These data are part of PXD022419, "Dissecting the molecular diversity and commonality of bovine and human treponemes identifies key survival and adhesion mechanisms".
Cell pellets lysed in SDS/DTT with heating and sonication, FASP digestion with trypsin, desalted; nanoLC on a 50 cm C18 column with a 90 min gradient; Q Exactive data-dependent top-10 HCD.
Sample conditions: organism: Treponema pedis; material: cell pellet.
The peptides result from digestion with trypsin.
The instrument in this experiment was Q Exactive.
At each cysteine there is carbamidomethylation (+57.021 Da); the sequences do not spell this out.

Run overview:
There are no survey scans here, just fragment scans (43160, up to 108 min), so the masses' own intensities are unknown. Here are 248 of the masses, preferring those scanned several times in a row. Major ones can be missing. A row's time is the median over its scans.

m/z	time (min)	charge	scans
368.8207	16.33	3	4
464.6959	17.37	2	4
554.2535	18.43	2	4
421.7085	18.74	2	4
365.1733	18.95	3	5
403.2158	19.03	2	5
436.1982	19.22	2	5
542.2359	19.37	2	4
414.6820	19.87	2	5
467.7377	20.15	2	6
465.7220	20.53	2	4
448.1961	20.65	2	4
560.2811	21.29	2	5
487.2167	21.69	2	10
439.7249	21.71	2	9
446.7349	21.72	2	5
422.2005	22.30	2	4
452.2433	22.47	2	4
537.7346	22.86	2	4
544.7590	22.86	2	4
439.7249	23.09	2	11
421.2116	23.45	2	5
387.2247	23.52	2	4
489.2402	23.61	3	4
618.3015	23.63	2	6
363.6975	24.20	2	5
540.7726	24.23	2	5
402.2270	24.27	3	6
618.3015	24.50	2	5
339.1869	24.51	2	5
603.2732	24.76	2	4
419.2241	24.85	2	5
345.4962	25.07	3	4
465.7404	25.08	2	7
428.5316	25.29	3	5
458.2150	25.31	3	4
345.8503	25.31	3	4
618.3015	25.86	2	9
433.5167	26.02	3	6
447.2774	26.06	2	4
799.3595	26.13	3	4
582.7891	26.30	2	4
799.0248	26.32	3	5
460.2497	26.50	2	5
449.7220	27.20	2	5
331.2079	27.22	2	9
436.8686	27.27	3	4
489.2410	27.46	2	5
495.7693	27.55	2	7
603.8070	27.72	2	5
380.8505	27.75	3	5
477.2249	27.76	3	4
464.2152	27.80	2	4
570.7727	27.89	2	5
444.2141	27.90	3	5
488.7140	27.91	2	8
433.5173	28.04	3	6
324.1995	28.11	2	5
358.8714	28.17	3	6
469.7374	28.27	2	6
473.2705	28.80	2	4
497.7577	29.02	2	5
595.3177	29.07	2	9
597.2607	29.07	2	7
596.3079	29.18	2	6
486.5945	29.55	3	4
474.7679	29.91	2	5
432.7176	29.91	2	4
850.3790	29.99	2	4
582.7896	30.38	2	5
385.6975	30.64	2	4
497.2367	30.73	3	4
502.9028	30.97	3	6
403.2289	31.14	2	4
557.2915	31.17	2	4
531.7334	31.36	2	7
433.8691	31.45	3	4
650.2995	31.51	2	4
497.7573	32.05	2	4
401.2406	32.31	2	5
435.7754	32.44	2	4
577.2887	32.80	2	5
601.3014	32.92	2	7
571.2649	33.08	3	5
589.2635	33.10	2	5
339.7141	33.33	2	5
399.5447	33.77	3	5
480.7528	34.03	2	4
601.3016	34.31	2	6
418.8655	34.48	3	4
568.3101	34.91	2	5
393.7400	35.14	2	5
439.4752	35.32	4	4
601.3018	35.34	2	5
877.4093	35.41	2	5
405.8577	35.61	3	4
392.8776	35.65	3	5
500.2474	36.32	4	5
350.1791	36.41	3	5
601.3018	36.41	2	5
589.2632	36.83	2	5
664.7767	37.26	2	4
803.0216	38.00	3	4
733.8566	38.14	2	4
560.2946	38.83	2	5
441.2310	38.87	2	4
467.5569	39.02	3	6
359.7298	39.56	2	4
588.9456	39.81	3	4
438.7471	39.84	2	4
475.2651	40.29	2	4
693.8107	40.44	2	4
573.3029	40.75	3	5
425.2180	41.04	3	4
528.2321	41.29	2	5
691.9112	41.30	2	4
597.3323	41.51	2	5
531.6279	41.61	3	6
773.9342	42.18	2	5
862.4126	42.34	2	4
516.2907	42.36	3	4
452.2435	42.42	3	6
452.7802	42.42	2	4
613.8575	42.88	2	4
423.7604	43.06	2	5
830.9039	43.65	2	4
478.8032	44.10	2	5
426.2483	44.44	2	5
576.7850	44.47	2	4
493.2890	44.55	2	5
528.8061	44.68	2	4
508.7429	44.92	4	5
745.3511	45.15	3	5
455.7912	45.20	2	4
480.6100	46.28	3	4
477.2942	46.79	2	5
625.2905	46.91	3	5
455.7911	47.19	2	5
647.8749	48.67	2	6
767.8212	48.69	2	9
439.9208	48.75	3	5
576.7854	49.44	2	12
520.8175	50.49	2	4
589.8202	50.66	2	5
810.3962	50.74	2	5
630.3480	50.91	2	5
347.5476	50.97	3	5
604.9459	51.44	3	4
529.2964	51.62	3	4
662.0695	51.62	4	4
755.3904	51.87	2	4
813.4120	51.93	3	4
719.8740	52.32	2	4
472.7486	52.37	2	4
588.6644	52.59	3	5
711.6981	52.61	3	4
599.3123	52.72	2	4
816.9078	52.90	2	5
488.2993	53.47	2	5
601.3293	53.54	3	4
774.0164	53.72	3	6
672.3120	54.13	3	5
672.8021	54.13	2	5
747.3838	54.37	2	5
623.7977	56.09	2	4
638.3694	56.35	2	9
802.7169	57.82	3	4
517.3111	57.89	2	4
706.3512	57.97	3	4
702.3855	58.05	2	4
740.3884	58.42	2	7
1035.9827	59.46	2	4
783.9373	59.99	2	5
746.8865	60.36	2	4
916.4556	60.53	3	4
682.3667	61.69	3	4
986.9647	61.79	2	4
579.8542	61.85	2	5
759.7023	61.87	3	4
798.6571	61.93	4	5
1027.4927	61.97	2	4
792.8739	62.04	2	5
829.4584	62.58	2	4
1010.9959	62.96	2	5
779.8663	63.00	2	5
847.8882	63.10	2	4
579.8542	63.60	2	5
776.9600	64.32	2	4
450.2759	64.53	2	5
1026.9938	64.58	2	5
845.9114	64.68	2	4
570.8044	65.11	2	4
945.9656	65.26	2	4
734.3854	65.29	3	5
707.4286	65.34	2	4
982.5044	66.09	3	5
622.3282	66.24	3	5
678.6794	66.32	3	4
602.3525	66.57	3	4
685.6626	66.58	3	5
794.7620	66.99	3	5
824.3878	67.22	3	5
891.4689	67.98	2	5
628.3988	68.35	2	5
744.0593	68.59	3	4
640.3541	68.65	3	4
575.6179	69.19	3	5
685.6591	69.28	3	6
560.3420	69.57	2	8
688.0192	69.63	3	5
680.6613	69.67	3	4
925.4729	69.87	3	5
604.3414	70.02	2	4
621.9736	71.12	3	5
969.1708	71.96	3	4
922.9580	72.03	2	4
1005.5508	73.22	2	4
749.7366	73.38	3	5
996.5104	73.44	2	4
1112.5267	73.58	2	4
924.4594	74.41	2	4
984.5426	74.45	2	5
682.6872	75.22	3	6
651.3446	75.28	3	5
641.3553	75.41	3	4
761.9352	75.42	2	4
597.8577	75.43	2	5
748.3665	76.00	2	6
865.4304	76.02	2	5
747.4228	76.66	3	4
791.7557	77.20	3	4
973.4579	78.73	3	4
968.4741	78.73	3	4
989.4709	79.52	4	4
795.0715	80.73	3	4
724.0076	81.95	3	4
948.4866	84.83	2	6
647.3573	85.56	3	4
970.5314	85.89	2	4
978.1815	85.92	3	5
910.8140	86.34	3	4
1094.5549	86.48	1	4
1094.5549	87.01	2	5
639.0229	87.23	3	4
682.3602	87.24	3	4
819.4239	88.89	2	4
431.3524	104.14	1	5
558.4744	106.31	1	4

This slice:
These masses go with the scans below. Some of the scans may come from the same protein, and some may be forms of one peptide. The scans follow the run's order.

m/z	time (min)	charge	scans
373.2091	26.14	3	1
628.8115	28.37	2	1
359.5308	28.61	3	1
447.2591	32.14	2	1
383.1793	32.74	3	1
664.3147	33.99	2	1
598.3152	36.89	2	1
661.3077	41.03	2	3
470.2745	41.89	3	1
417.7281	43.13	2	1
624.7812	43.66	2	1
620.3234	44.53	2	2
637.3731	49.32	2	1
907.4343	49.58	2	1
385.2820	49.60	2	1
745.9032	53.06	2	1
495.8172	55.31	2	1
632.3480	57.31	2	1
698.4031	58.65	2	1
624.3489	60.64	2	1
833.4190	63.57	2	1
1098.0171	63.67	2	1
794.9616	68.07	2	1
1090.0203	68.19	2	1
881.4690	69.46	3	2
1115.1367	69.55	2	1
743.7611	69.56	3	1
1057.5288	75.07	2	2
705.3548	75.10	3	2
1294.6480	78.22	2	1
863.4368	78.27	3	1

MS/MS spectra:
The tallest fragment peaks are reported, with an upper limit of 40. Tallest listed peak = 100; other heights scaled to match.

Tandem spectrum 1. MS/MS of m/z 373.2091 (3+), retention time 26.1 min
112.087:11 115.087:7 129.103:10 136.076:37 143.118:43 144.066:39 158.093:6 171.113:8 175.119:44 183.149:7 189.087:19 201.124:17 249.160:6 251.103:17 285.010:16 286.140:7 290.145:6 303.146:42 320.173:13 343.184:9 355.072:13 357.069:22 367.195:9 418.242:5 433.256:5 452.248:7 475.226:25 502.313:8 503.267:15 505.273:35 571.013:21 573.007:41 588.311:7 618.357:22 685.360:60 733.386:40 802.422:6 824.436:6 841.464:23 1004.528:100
Assignment: LYRPIGNER - 0.99
Protein: Serine protease (TPE_0763, S6A859, Treponema pedis)
Peak annotations: 112.09 -> Imm-R-17; 136.08 -> Imm-Y; 143.12 -> internal-IG-28; 158.09 -> y1-17; 171.11 -> internal-IG; 175.12 -> y1; 249.16 -> a2; 320.17 -> internal-YR; 343.18 -> y6^2; 433.26 -> b3; 475.23 -> y4; 588.31 -> y5; 685.36 -> y6; 824.44 -> y7-17; 841.46 -> y7; 1004.53 -> y8
Probable co-eluting peptide: DTGIDLSKDR (3+), giving 290.15 -> y2; 418.24 -> y3; 505.27 -> y4; 618.36 -> y5; 733.39 -> y6

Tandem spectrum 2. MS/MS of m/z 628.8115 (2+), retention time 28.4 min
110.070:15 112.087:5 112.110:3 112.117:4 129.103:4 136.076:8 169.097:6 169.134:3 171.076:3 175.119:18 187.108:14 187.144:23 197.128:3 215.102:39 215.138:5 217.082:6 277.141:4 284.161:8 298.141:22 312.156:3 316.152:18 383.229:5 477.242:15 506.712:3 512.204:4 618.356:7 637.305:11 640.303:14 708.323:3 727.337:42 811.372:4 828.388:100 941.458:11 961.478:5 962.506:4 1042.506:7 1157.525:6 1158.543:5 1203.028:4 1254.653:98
Assignment: VDTITSYSTNR - 0.99
Protein: Serine protease (TPE_0763, S6A859, Treponema pedis)
Peak annotations: 112.09 -> Imm-R-17; 136.08 -> Imm-Y; 175.12 -> y1; 187.11 -> a2; 187.14 -> internal-TI-28; 197.13 -> internal-TI-18; 215.10 -> b2; 215.14 -> internal-TI; 217.08 -> internal-DT; 298.14 -> b3-18; 316.15 -> b3; 477.24 -> y4; 640.30 -> y5; 727.34 -> y6; 811.37 -> y7-17; 828.39 -> y7; 941.46 -> y8; 1042.51 -> y9; 1157.53 -> y10

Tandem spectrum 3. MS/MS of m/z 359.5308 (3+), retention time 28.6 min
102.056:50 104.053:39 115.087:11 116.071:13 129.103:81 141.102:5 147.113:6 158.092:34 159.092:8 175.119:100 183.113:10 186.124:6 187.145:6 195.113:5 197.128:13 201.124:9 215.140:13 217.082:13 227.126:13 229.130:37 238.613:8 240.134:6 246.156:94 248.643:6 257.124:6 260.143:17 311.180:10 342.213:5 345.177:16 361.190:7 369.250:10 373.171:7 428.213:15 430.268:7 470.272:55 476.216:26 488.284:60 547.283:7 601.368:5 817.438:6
Assignment: MKTDIQ[Deamidated]IAR - 0.98
Protein: Formate--tetrahydrofolate ligase (fhs, A0AA87TF99, Treponema medium)
Peak annotations: 104.05 -> Imm-M; 158.09 -> y1-17; 175.12 -> y1; 217.08 -> internal-TD; 229.13 -> y2-17; 238.61 -> b4^2; 246.16 -> y2; 260.14 -> b2; 342.21 -> y3-17; 345.18 -> internal-KTD; 361.19 -> b3; 470.27 -> y4-18; 476.22 -> b4; 488.28 -> y4; 601.37 -> y5; 817.44 -> y7

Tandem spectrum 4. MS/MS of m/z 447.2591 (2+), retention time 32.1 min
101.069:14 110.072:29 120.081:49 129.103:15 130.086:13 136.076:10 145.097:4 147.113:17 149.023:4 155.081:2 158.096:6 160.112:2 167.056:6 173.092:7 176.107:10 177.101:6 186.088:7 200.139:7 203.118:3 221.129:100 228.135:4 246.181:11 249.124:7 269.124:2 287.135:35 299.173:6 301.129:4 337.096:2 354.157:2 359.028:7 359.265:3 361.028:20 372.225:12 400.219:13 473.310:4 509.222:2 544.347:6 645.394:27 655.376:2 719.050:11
Assignment: TFTANIVK - 0.99
Protein: Serine protease (TPE_0763, S6A859, Treponema pedis)
Peak annotations: 120.08 -> Imm-F; 129.10 -> y1-18; 130.09 -> y1-17; 145.10 -> internal-TA-28; 147.11 -> y1; 155.08 -> internal-TA-18; 173.09 -> internal-TA; 186.09 -> internal-AN; 200.14 -> internal-NI-28; 221.13 -> a2; 228.14 -> internal-NI; 246.18 -> y2; 249.12 -> b2; 269.12 -> internal-TAN-18; 287.14 -> internal-TAN; 299.17 -> internal-ANI; 359.27 -> y3; 400.22 -> internal-TANI; 473.31 -> y4; 544.35 -> y5; 645.39 -> y6

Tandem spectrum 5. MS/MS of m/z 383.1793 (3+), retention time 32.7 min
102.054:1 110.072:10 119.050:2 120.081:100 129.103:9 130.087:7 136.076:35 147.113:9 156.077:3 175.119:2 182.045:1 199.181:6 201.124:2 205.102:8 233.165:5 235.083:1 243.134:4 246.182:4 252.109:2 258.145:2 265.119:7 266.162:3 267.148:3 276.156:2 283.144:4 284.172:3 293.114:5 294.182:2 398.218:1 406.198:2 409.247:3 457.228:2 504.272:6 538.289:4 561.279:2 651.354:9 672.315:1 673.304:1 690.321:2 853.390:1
Assignment: FFYEYNHK - 0.99
Protein: Serine protease (TPE_0763, S6A859, Treponema pedis)
Peak annotations: 102.05 -> Imm-E; 110.07 -> Imm-H; 120.08 -> Imm-F; 129.10 -> y1-18; 130.09 -> y1-17; 136.08 -> Imm-Y; 147.11 -> y1; 252.11 -> internal-NH; 265.12 -> internal-YE-28; 266.16 -> y2-18; 267.15 -> a2; 284.17 -> y2; 293.11 -> internal-YE; 398.22 -> y3; 561.28 -> y4; 672.32 -> y5-18; 690.32 -> y5; 853.39 -> y6

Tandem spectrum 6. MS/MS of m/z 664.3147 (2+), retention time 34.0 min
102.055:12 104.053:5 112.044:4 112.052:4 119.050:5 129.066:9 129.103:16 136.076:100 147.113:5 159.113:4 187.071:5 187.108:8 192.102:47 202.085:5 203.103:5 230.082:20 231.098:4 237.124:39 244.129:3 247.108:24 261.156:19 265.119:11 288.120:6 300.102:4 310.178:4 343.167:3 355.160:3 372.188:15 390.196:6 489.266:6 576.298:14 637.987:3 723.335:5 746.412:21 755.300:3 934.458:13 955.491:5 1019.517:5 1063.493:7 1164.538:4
Assignment: YTEGMGLSVENK - 0.99
Protein: Serine protease (TPE_0763, S6A859, Treponema pedis)
Peak annotations: 102.06 -> Imm-E; 104.05 -> Imm-M; 129.10 -> y1-18; 136.08 -> Imm-Y; 147.11 -> y1; 159.11 -> internal-SV-28; 187.07 -> internal-EG; 187.11 -> internal-SV; 203.10 -> internal-TE-28; 231.10 -> internal-TE; 237.12 -> a2; 244.13 -> y2-17; 247.11 -> b2-18; 261.16 -> y2; 265.12 -> b2; 288.12 -> internal-TEG; 372.19 -> y3-18; 390.20 -> y3; 489.27 -> y4; 576.30 -> y5; 746.41 -> y7; 934.46 -> y9; 1063.49 -> y10; 1164.54 -> y11

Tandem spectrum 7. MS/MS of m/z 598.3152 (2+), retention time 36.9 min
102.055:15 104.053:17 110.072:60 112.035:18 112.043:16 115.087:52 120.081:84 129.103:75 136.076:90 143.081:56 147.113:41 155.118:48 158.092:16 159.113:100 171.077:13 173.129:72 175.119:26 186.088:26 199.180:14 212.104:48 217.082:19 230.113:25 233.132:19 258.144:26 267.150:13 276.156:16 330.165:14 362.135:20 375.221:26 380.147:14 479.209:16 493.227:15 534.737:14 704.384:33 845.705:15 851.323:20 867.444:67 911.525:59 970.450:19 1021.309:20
Assignment: AASVYSEIVEK - 0.99
Protein: Nuclease SbcCD, C subunit (TPE_1200, S5ZU49, Treponema pedis)
Peak annotations: 102.06 -> Imm-E; 115.09 -> a2; 129.10 -> y1-18; 136.08 -> Imm-Y; 143.08 -> b2; 147.11 -> y1; 212.10 -> b3-18; 230.11 -> b3; 258.14 -> y2-18; 276.16 -> y2; 330.17 -> internal-SEI; 362.14 -> internal-YSE-18; 375.22 -> y3; 380.15 -> internal-YSE; 493.23 -> internal-YSEI; 704.38 -> y6; 867.44 -> y7

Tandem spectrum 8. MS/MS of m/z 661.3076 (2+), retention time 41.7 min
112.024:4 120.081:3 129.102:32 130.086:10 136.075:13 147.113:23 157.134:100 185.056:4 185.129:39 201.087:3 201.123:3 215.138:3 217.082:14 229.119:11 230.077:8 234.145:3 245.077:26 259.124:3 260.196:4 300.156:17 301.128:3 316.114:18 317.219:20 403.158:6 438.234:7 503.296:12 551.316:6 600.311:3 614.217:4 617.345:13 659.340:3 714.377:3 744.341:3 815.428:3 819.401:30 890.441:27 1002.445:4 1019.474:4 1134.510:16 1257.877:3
Assignment: NDNYTYIGFSK - 0.99
Protein: Serine protease (TPE_0763, S6A859, Treponema pedis)
Peak annotations: 120.08 -> Imm-F; 129.10 -> y1-18; 130.09 -> y1-17; 136.08 -> Imm-Y; 147.11 -> y1; 230.08 -> b2; 234.15 -> y2; 438.23 -> y4; 551.32 -> y5; 714.38 -> y6; 815.43 -> y7
Probable co-eluting peptide: ALDEASDNWGIK (2+), giving 185.13 -> b2; 260.20 -> y2; 300.16 -> b3; 317.22 -> y3; 503.30 -> y4; 819.40 -> y7; 890.44 -> y8; 1019.47 -> y9; 1134.51 -> y10

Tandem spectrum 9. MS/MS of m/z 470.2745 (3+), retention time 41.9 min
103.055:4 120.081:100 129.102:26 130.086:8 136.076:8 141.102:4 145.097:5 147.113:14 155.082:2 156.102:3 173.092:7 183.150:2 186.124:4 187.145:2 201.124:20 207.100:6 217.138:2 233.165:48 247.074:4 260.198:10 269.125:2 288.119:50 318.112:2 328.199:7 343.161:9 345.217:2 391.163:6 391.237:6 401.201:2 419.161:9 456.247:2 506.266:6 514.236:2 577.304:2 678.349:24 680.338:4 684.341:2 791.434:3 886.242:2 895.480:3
Assignment: unknown

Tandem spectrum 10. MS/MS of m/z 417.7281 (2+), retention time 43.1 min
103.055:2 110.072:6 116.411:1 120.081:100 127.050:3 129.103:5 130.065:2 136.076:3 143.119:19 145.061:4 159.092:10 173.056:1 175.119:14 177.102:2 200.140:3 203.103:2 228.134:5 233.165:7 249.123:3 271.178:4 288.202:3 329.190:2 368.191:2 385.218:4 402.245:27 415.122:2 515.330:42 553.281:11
Assignment: DGFINIR - 0.98
Protein: diguanylate cyclase (TPE_2787, S6A9B0, Treponema pedis)
Peak annotations: 120.08 -> Imm-F; 145.06 -> a2; 173.06 -> b2; 175.12 -> y1; 200.14 -> internal-IN-28; 228.13 -> internal-IN; 271.18 -> y2-17; 288.20 -> y2; 385.22 -> y3-17; 402.25 -> y3; 515.33 -> y4

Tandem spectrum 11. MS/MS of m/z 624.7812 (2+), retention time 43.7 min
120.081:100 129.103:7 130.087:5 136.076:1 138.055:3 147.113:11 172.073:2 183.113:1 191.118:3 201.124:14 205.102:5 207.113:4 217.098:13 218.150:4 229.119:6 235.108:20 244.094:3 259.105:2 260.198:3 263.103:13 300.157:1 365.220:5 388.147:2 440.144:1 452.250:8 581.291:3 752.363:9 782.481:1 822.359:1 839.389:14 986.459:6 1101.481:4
Assignment: FDFSGNESFAK - 0.99
Protein: Serine protease (TPE_0763, S6A859, Treponema pedis)
Peak annotations: 120.08 -> Imm-F; 129.10 -> y1-18; 130.09 -> y1-17; 147.11 -> y1; 172.07 -> internal-GN; 201.12 -> y2-17; 218.15 -> y2; 235.11 -> a2; 244.09 -> internal-NE; 259.11 -> internal-SGN; 263.10 -> b2; 365.22 -> y3; 388.15 -> internal-SGNE; 452.25 -> y4; 581.29 -> y5; 752.36 -> y7; 822.36 -> y8-17; 839.39 -> y8; 986.46 -> y9; 1101.48 -> y10

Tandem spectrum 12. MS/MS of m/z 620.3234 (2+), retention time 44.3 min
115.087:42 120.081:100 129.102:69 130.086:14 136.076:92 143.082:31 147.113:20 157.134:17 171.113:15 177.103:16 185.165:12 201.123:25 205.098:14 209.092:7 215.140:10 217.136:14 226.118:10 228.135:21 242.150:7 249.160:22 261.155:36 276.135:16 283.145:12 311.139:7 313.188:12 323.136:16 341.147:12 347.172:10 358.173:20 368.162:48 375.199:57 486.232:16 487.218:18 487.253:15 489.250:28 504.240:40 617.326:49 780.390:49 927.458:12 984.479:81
Assignment: AAIGFYLENNK - 0.99
Protein: Serine protease (TPE_0763, S6A859, Treponema pedis)
Peak annotations: 115.09 -> a2; 120.08 -> Imm-F; 129.10 -> y1-18; 130.09 -> y1-17; 136.08 -> Imm-Y; 143.08 -> b2; 147.11 -> y1; 171.11 -> internal-IG; 177.10 -> internal-GF-28; 205.10 -> internal-GF; 242.15 -> internal-AIG; 261.16 -> y2; 283.15 -> internal-FY-28; 311.14 -> internal-FY; 313.19 -> b4; 358.17 -> y3-17; 368.16 -> internal-GFY; 375.20 -> y3; 486.23 -> y4-18; 487.22 -> y4-17; 504.24 -> y4; 617.33 -> y5; 780.39 -> y6; 927.46 -> y7; 984.48 -> y8

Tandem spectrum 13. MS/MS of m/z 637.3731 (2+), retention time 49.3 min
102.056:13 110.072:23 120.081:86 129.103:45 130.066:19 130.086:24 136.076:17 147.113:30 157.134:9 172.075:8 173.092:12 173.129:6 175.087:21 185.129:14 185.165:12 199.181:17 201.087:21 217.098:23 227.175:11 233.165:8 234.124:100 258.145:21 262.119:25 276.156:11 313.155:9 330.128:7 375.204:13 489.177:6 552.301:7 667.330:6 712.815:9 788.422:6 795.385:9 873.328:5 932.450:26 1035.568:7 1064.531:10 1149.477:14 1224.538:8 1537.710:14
Assignment: EALTSALTAVAVK - 0.45; TIEKNLSVLEK - 0.20; another sequence or form - 0.35
Protein: Nuclease SbcCD, C subunit (TPE_1200, S5ZU49, Treponema pedis), if the peptide is right
Peak annotations for the first candidate: 102.06 -> a1; 129.10 -> y1-18; 130.09 -> y1-17; 147.11 -> y1; 173.09 -> a2; 201.09 -> b2
Probable co-eluting peptide: NFILAEEYHQDYLEK (3+), giving 262.12 -> b2; 276.16 -> y2; 375.20 -> b3; 552.30 -> y4; 667.33 -> y5; 795.39 -> y6; 932.45 -> y7; 1537.71 -> y12

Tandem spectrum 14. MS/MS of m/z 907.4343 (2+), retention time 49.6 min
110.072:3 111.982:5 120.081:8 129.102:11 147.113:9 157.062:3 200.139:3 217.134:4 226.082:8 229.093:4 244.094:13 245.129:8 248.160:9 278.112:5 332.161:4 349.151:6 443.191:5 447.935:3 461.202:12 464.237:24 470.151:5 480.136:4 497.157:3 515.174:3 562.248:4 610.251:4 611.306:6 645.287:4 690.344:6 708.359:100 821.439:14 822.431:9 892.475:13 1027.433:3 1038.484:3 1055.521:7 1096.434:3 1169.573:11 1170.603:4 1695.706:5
Assignment: SSNENLNYALPFSETK - 0.99
Protein: Serine protease (TPE_0763, S6A859, Treponema pedis)
Peak annotations: 120.08 -> Imm-F; 129.10 -> y1-18; 147.11 -> y1; 157.06 -> b2-18; 217.13 -> internal-PF-28; 226.08 -> internal-NE-18; 244.09 -> internal-NE; 245.13 -> internal-PF; 248.16 -> y2; 278.11 -> internal-NY; 332.16 -> internal-PFS; 349.15 -> internal-NYA; 461.20 -> internal-PFSE; 464.24 -> y4; 515.17 -> b5-17; 562.25 -> internal-PFSET; 611.31 -> y5; 645.29 -> b6; 690.34 -> y6-18; 708.36 -> y6; 821.44 -> y7; 892.48 -> y8; 1055.52 -> y9; 1169.57 -> y10

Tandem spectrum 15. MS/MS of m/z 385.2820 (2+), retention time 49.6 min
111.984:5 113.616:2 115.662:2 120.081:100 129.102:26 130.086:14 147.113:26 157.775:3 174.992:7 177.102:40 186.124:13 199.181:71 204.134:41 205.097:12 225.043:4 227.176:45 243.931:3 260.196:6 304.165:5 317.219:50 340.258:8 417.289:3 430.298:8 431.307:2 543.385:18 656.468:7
Assignment: ILLILGK - 0.35; LILIIGK - 0.30; IILLLGK - 0.30
Protein: ABC transporter permease (FUT82_05930, A0AAE6ITF4, Treponema phagedenis)
Peak annotations for the first candidate: 129.10 -> y1-18; 130.09 -> y1-17; 147.11 -> y1; 186.12 -> y2-18; 199.18 -> a2; 204.13 -> y2; 227.18 -> b2; 317.22 -> y3; 340.26 -> b3; 430.30 -> y4; 543.39 -> y5; 656.47 -> y6

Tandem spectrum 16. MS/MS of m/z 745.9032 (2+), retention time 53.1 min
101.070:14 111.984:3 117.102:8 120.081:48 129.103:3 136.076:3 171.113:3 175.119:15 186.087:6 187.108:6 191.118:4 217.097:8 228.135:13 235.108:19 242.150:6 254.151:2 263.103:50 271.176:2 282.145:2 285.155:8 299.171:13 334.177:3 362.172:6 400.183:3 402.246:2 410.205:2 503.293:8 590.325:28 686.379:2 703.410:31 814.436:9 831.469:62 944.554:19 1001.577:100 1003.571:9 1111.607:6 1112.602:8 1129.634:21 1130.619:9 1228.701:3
Assignment: FDVQGIQLSTNIR - 0.99
Protein: Serine protease (TPE_0763, S6A859, Treponema pedis)
Peak annotations: 101.07 -> Imm-Q; 120.08 -> Imm-F; 171.11 -> internal-GI; 175.12 -> y1; 186.09 -> internal-QG; 228.14 -> internal-VQ; 235.11 -> a2; 242.15 -> internal-IQ; 263.10 -> b2; 271.18 -> y2-17; 285.16 -> internal-VQG; 299.17 -> internal-QGI; 334.18 -> a3; 362.17 -> b3; 400.18 -> internal-DVQG; 402.25 -> y3; 503.29 -> y4; 590.33 -> y5; 686.38 -> y6-17; 703.41 -> y6; 814.44 -> y7-17; 831.47 -> y7; 944.55 -> y8; 1001.58 -> y9; 1112.60 -> y10-17; 1129.63 -> y10; 1228.70 -> y11

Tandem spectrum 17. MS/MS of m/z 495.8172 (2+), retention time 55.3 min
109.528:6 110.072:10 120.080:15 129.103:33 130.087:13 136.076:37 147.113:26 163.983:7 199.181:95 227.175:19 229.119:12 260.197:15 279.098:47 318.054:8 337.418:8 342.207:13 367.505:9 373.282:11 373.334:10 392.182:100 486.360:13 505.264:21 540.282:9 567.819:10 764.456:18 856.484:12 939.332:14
Assignment: ILYDLIIK - 0.99
Protein: diguanylate cyclase (TPE_2787, S6A9B0, Treponema pedis)
Peak annotations: 129.10 -> y1-18; 130.09 -> y1-17; 136.08 -> Imm-Y; 147.11 -> y1; 199.18 -> a2; 227.18 -> b2; 229.12 -> internal-DL; 260.20 -> y2; 279.10 -> internal-YD; 373.28 -> y3; 392.18 -> internal-LYD; 486.36 -> y4; 505.26 -> b4; 764.46 -> y6

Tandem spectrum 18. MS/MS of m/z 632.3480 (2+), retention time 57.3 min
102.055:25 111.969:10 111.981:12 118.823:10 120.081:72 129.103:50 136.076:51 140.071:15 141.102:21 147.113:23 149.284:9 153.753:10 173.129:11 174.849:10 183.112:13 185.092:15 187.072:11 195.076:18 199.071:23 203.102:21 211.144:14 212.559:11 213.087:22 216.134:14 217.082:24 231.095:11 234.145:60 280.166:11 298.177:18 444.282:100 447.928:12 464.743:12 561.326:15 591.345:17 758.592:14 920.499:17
Assignment: ETLSELFPISK - 0.90
Protein: Nuclease SbcCD, C subunit (TPE_1200, S5ZU49, Treponema pedis)
Peak annotations: 102.06 -> a1; 120.08 -> Imm-F; 129.10 -> y1-18; 147.11 -> y1; 199.07 -> internal-SE-18; 203.10 -> a2; 211.14 -> internal-PI; 213.09 -> b2-18; 216.13 -> y2-18; 217.08 -> internal-SE; 231.10 -> b2; 234.15 -> y2; 280.17 -> internal-PIS-18; 298.18 -> internal-PIS; 444.28 -> y4; 591.35 -> y5; 920.50 -> y8

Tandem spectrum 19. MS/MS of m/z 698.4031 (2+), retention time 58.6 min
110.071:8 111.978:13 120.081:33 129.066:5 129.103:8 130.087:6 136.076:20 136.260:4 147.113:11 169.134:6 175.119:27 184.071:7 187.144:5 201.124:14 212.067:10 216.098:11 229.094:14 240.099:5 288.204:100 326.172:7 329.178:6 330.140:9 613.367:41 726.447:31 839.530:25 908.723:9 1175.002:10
Assignment: NNTNLLIPLDIR - 0.99
Protein: diguanylate cyclase (TPE_2787, S6A9B0, Treponema pedis)
Peak annotations: 175.12 -> y1; 212.07 -> b2-17; 216.10 -> internal-NT; 229.09 -> b2; 288.20 -> y2; 326.17 -> internal-PLD; 330.14 -> b3; 613.37 -> y5; 726.45 -> y6; 839.53 -> y7

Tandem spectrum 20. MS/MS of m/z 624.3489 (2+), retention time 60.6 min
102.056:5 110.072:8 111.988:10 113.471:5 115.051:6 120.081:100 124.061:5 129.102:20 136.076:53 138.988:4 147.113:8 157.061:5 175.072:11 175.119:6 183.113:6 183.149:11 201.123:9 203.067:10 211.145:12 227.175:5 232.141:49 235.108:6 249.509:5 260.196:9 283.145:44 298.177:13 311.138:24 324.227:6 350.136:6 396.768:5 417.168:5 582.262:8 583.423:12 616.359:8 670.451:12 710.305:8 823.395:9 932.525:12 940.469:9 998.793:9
Assignment: SDIDFSPLILK - 0.99
Protein: diguanylate cyclase (TPE_2787, S6A9B0, Treponema pedis)
Peak annotations: 120.08 -> Imm-F; 129.10 -> y1-18; 147.11 -> y1; 175.07 -> a2; 203.07 -> b2; 260.20 -> y2; 298.18 -> internal-SPL; 324.23 -> internal-PLI; 350.14 -> internal-DFS; 583.42 -> y5; 670.45 -> y6

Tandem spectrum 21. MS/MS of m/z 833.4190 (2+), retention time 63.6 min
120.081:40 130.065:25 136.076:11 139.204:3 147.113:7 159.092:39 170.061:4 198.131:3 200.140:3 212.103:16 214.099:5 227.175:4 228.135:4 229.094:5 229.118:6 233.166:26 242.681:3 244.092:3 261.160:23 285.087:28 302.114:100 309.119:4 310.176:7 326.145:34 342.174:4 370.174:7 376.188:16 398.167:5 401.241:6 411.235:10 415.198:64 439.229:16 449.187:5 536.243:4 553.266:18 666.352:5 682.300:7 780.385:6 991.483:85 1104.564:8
Assignment: WDLFIPNNINEYK - 0.99
Protein: Serine protease (TPE_0763, S6A859, Treponema pedis)
Peak annotations: 120.08 -> Imm-F; 136.08 -> Imm-Y; 147.11 -> y1; 159.09 -> Imm-W; 200.14 -> internal-NI-28; 212.10 -> internal-PN; 228.14 -> internal-NI; 229.09 -> internal-NN; 229.12 -> internal-DL; 233.17 -> internal-LF-28; 244.09 -> internal-NE; 261.16 -> internal-LF; 302.11 -> b2; 310.18 -> y2; 326.15 -> internal-PNN; 376.19 -> internal-DLF; 415.20 -> b3; 439.23 -> internal-IPNN; 536.24 -> y4-17; 553.27 -> y4; 666.35 -> y5; 780.39 -> y6; 991.48 -> y8; 1104.56 -> y9

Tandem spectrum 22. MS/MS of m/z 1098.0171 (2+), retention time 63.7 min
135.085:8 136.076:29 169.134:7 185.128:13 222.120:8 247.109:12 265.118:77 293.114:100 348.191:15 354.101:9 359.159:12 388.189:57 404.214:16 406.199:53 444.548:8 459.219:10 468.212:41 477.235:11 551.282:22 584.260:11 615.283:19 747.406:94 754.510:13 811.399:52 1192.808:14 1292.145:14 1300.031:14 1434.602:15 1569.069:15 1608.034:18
Assignment: EYLALGDSGYSLDPVFSSM[Oxidation]K - 0.90
Protein: Serine protease (TPE_0763, S6A859, Treponema pedis)
Peak annotations: 136.08 -> Imm-Y; 185.13 -> internal-LA; 265.12 -> a2; 293.11 -> b2; 348.19 -> internal-YLA; 388.19 -> b3-18; 404.21 -> y4-64; 406.20 -> b3; 459.22 -> b4-18; 468.21 -> y4; 477.24 -> b4; 551.28 -> y5-64; 615.28 -> y5; 747.41 -> y7-64; 811.40 -> y7

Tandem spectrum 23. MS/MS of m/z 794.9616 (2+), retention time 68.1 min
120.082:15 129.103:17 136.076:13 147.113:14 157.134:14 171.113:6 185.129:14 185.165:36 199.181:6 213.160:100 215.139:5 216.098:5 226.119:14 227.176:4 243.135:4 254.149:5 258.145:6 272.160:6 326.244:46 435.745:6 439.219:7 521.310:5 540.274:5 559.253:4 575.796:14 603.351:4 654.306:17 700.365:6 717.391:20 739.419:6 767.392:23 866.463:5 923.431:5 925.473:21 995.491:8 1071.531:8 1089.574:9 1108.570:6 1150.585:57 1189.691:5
Assignment: IVLLPQGEFANFLK - 0.99
Protein: Nuclease SbcCD, C subunit (TPE_1200, S5ZU49, Treponema pedis)
Peak annotations: 120.08 -> Imm-F; 129.10 -> y1-18; 147.11 -> y1; 185.17 -> a2; 199.18 -> internal-LL-28; 213.16 -> b2; 226.12 -> internal-PQ; 227.18 -> internal-LL; 326.24 -> b3; 521.31 -> y4; 559.25 -> internal-PQGEF; 575.80 -> y10^2; 739.42 -> y6; 925.47 -> y8; 1150.59 -> y10
Probable co-eluting peptide: KFDIVNPTSSLALEVLNTYEK (3+), giving 439.22 -> y3; 603.35 -> b5; 654.31 -> y5; 717.39 -> b6; 767.39 -> y6; 866.46 -> y7

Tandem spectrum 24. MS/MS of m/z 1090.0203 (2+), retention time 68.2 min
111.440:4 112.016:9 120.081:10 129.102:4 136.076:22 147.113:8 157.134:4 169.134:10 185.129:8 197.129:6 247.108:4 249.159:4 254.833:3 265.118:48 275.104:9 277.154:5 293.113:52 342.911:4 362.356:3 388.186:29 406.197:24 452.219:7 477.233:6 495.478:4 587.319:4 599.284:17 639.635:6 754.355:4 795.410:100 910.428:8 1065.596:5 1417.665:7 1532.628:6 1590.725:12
Against scan 22, this peptide measures about 15.99 Da lighter. Shared peaks include scan 22's b2, b3 and b4. Shifted by that mass: that scan's y4 to 452.22, y5 to 599.28, y7 to 795.41.
Assignment: EYLALGDSGYSLDPVFSSMK - 0.90
Protein: Serine protease (TPE_0763, S6A859, Treponema pedis)
Peak annotations: 120.08 -> Imm-F; 129.10 -> y1-18; 136.08 -> Imm-Y; 147.11 -> y1; 157.13 -> internal-LA-28; 169.13 -> internal-PV-28; 185.13 -> internal-LA; 197.13 -> internal-PV; 249.16 -> internal-YL-28; 265.12 -> a2; 275.10 -> b2-18; 277.15 -> internal-YL; 293.11 -> b2; 388.19 -> b3-18; 406.20 -> b3; 452.22 -> y4; 477.23 -> b4; 599.28 -> y5; 795.41 -> y7; 910.43 -> y8; 1417.67 -> y13

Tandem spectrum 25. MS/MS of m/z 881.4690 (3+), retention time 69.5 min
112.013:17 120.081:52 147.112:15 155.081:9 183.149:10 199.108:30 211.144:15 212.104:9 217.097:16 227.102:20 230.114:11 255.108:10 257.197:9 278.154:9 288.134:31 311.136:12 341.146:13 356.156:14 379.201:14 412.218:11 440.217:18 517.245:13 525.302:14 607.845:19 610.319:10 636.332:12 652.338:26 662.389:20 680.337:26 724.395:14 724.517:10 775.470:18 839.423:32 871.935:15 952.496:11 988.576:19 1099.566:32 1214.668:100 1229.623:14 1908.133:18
Assignment: FSAAASPGNSGGPLITPEGGVLGIITMK - 0.90
Protein: Serine protease (TPE_0763, S6A859, Treponema pedis)
Peak annotations: 120.08 -> Imm-F; 147.11 -> y1; 155.08 -> internal-PG; 183.15 -> internal-PL-28; 199.11 -> internal-TP; 211.14 -> internal-PL; 212.10 -> internal-GGP; 217.10 -> b2-18; 227.10 -> internal-PE; 230.11 -> internal-SAA; 278.15 -> y2; 288.13 -> b3-18; 341.15 -> internal-PEGG; 356.16 -> internal-SPGN; 379.20 -> y3; 517.25 -> b6-18; 607.85 -> y12^2; 662.39 -> y6; 775.47 -> y7; 988.58 -> y10; 1214.67 -> y12

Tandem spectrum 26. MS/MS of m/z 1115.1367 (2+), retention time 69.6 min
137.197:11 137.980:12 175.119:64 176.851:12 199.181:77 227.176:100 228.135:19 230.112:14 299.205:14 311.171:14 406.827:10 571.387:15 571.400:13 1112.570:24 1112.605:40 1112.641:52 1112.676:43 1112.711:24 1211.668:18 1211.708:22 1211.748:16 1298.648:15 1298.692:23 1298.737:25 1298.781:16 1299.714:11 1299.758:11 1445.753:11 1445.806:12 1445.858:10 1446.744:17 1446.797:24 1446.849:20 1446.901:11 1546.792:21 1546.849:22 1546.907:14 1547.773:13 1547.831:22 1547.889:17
Assignment: ILLNTQTFSVGNALGEGIIIR - 0.90
Protein: Serine protease (TPE_0763, S6A859, Treponema pedis)
Peak annotations: 175.12 -> y1; 199.18 -> a2; 227.18 -> b2; 228.14 -> internal-LN; 230.11 -> internal-TQ; 571.39 -> y5; 1112.64 -> y11; 1211.71 -> y12; 1298.74 -> y13; 1445.81 -> y14; 1546.85 -> y15

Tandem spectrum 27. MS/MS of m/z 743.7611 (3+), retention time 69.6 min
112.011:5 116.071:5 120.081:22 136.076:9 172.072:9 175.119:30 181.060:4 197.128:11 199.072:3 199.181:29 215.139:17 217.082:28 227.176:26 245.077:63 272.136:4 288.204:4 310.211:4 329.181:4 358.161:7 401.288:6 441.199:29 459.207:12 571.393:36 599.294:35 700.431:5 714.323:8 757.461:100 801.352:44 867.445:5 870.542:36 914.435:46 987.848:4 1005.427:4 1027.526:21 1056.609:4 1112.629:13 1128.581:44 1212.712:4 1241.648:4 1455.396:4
The same neutral mass as scan 26, in a different charge state and at about the same time. The peaks in common include that scan's b2, y1 and y5.
Assignment: ILLNTQTFSVGNALGEGIIIR - 0.90
Protein: Serine protease (TPE_0763, S6A859, Treponema pedis)
Peak annotations: 120.08 -> Imm-F; 172.07 -> internal-GN; 175.12 -> y1; 199.18 -> a2; 227.18 -> b2; 288.20 -> y2; 329.18 -> internal-LNT; 401.29 -> y3; 571.39 -> y5; 700.43 -> y6; 757.46 -> y7; 870.54 -> y8
Probable co-eluting peptide: DEITLLSDYFNR (2+), giving 245.08 -> b2; 358.16 -> b3; 459.21 -> b4; 599.29 -> y4; 714.32 -> y5; 801.35 -> y6; 914.44 -> y7; 1027.53 -> y8; 1241.65 -> y10

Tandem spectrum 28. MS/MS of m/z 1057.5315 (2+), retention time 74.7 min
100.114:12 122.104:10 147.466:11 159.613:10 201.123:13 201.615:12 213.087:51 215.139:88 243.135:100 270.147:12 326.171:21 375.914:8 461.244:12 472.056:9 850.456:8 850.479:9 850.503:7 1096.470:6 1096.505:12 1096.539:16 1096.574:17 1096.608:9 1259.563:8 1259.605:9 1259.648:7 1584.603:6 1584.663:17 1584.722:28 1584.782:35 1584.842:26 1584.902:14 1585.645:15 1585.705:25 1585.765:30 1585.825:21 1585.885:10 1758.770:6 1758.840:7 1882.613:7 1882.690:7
Assignment: ELISSPDLYMDYILQASR - 0.90
Protein: Serine protease (TPE_0763, S6A859, Treponema pedis)
Peak annotations: 215.14 -> a2; 243.14 -> b2; 326.17 -> internal-PDL; 461.24 -> y4; 850.48 -> y7; 1096.54 -> y9; 1259.61 -> y10; 1584.78 -> y13; 1758.84 -> y15

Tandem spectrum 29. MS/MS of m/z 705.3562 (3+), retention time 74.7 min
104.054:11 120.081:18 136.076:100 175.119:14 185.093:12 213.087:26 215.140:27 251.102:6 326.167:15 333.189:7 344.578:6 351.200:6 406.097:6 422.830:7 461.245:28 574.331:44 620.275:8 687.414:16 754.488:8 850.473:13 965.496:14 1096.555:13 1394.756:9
The same neutral mass as scan 28, in a different charge state and at about the same time. Recurring here: scan 28's y4, y7 and y9.
Assignment: ELISSPDLYMDYILQASR - 0.90
Protein: Serine protease (TPE_0763, S6A859, Treponema pedis)
Peak annotations: 104.05 -> Imm-M; 136.08 -> Imm-Y; 175.12 -> y1; 185.09 -> internal-SP; 213.09 -> internal-PD; 215.14 -> a2; 333.19 -> y3; 461.25 -> y4; 574.33 -> y5; 620.28 -> internal-PDLYM; 687.41 -> y6; 850.47 -> y7; 965.50 -> y8; 1096.56 -> y9

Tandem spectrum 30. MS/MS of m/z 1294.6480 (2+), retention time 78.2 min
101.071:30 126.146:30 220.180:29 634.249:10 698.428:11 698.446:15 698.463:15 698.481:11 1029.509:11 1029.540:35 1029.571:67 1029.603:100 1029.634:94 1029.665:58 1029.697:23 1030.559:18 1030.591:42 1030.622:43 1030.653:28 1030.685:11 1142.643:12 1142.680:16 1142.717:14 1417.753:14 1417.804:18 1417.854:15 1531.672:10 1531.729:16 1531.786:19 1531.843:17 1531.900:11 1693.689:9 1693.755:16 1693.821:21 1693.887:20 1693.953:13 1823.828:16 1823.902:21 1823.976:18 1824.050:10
Assignment: SYGSQEIMYNSWLPSFPLTIVR - 0.60; another sequence or form - 0.40
Protein: Serine protease (TPE_0763, S6A859, Treponema pedis), if the peptide is right
Peak annotations: 101.07 -> Imm-Q; 634.25 -> b6-18; 698.46 -> y6; 1029.60 -> y9; 1142.68 -> y10; 1823.98 -> y15

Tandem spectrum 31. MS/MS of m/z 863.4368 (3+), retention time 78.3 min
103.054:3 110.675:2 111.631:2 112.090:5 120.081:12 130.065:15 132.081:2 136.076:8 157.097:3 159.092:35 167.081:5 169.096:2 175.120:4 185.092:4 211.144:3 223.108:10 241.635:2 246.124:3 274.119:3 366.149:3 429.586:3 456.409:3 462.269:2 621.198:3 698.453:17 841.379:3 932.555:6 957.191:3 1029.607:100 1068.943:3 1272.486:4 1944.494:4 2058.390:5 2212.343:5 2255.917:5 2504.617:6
Assignment: SYGSQEIMYNSWLPSFPLTIVR - 0.60; another sequence or form - 0.40
Protein: Serine protease (TPE_0763, S6A859, Treponema pedis), if the peptide is right
Peak annotations: 120.08 -> Imm-F; 136.08 -> Imm-Y; 157.10 -> internal-PS-28; 159.09 -> Imm-W; 167.08 -> internal-PS-18; 175.12 -> y1; 185.09 -> internal-PS; 211.14 -> internal-LP; 223.11 -> a2; 246.12 -> internal-SW-28; 274.12 -> internal-SW; 698.45 -> y6; 932.56 -> y8; 1029.61 -> y9

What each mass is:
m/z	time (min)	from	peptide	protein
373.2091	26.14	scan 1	LYRPIGNER	Serine protease (S6A859)
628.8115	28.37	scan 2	VDTITSYSTNR	Serine protease (S6A859)
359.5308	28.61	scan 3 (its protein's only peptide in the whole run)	MKTDIQ[Deamidated]IAR	fhs (rests on one peptide)
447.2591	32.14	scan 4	TFTANIVK	Serine protease (S6A859)
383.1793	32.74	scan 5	FFYEYNHK	Serine protease (S6A859)
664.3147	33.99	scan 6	YTEGMGLSVENK	Serine protease (S6A859)
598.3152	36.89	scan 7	AASVYSEIVEK	Nuclease SbcCD, C subunit (S5ZU49)
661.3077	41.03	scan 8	NDNYTYIGFSK	Serine protease (S6A859)
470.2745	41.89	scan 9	unknown	-
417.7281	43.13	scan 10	DGFINIR	diguanylate cyclase (S6A9B0)
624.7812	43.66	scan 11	FDFSGNESFAK	Serine protease (S6A859)
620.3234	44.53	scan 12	AAIGFYLENNK	Serine protease (S6A859)
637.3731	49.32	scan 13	EALTSALTAVAVK (only a guess)	Nuclease SbcCD, C subunit (S5ZU49), if the peptide is right
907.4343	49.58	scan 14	SSNENLNYALPFSETK	Serine protease (S6A859)
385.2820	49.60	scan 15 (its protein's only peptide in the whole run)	ILLILGK (I or L uncertain)	ABC transporter permease (A0AAE6ITF4) (rests on one peptide)
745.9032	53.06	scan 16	FDVQGIQLSTNIR	Serine protease (S6A859)
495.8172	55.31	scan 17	ILYDLIIK	diguanylate cyclase (S6A9B0)
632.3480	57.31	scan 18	ETLSELFPISK	Nuclease SbcCD, C subunit (S5ZU49)
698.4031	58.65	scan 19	NNTNLLIPLDIR	diguanylate cyclase (S6A9B0)
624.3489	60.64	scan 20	SDIDFSPLILK	diguanylate cyclase (S6A9B0)
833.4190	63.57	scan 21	WDLFIPNNINEYK	Serine protease (S6A859)
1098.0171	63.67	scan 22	EYLALGDSGYSLDPVFSSM[Oxidation]K	Serine protease (S6A859)
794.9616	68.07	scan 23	IVLLPQGEFANFLK	Nuclease SbcCD, C subunit (S5ZU49)
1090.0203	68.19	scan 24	EYLALGDSGYSLDPVFSSMK	Serine protease (S6A859)
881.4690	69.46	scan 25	FSAAASPGNSGGPLITPEGGVLGIITMK	Serine protease (S6A859)
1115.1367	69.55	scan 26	ILLNTQTFSVGNALGEGIIIR	Serine protease (S6A859)
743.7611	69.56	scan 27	ILLNTQTFSVGNALGEGIIIR	Serine protease (S6A859)
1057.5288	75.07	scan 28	ELISSPDLYMDYILQASR	Serine protease (S6A859)
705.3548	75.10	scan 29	ELISSPDLYMDYILQASR	Serine protease (S6A859)
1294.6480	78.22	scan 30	SYGSQEIMYNSWLPSFPLTIVR (uncertain)	Serine protease (S6A859), if the peptide is right
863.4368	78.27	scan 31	SYGSQEIMYNSWLPSFPLTIVR (uncertain)	Serine protease (S6A859), if the peptide is right

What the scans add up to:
- Scans 1, 2, 4, 5, 6, 8, 11, 12, 14, 16, 21, 22, 24, 25, 26, 27, 28 and 29: 15 peptides of Serine protease (TPE_0763, S6A859, Treponema pedis). These scans cover residues 114-124, 136-168, 189-232, 257-264, 284-291, 297-307, 335-347, 377-403, 491-510, 544-554 and 557-580 of its 675 residues. Scans 30 and 31 may belong here too.
- Scans 7, 18 and 23: 3 peptides of Nuclease SbcCD, C subunit (TPE_1200, S5ZU49, Treponema pedis). These scans cover residues 148-161, 169-179 and 360-370 of its 1026 residues. Scan 13 may belong here too.
- Scans 10, 17, 19 and 20: 4 peptides of diguanylate cyclase (TPE_2787, S6A9B0, Treponema pedis). These scans cover residues 56-62, 1122-1132, 1176-1187 and 1357-1364 of its 1775 residues.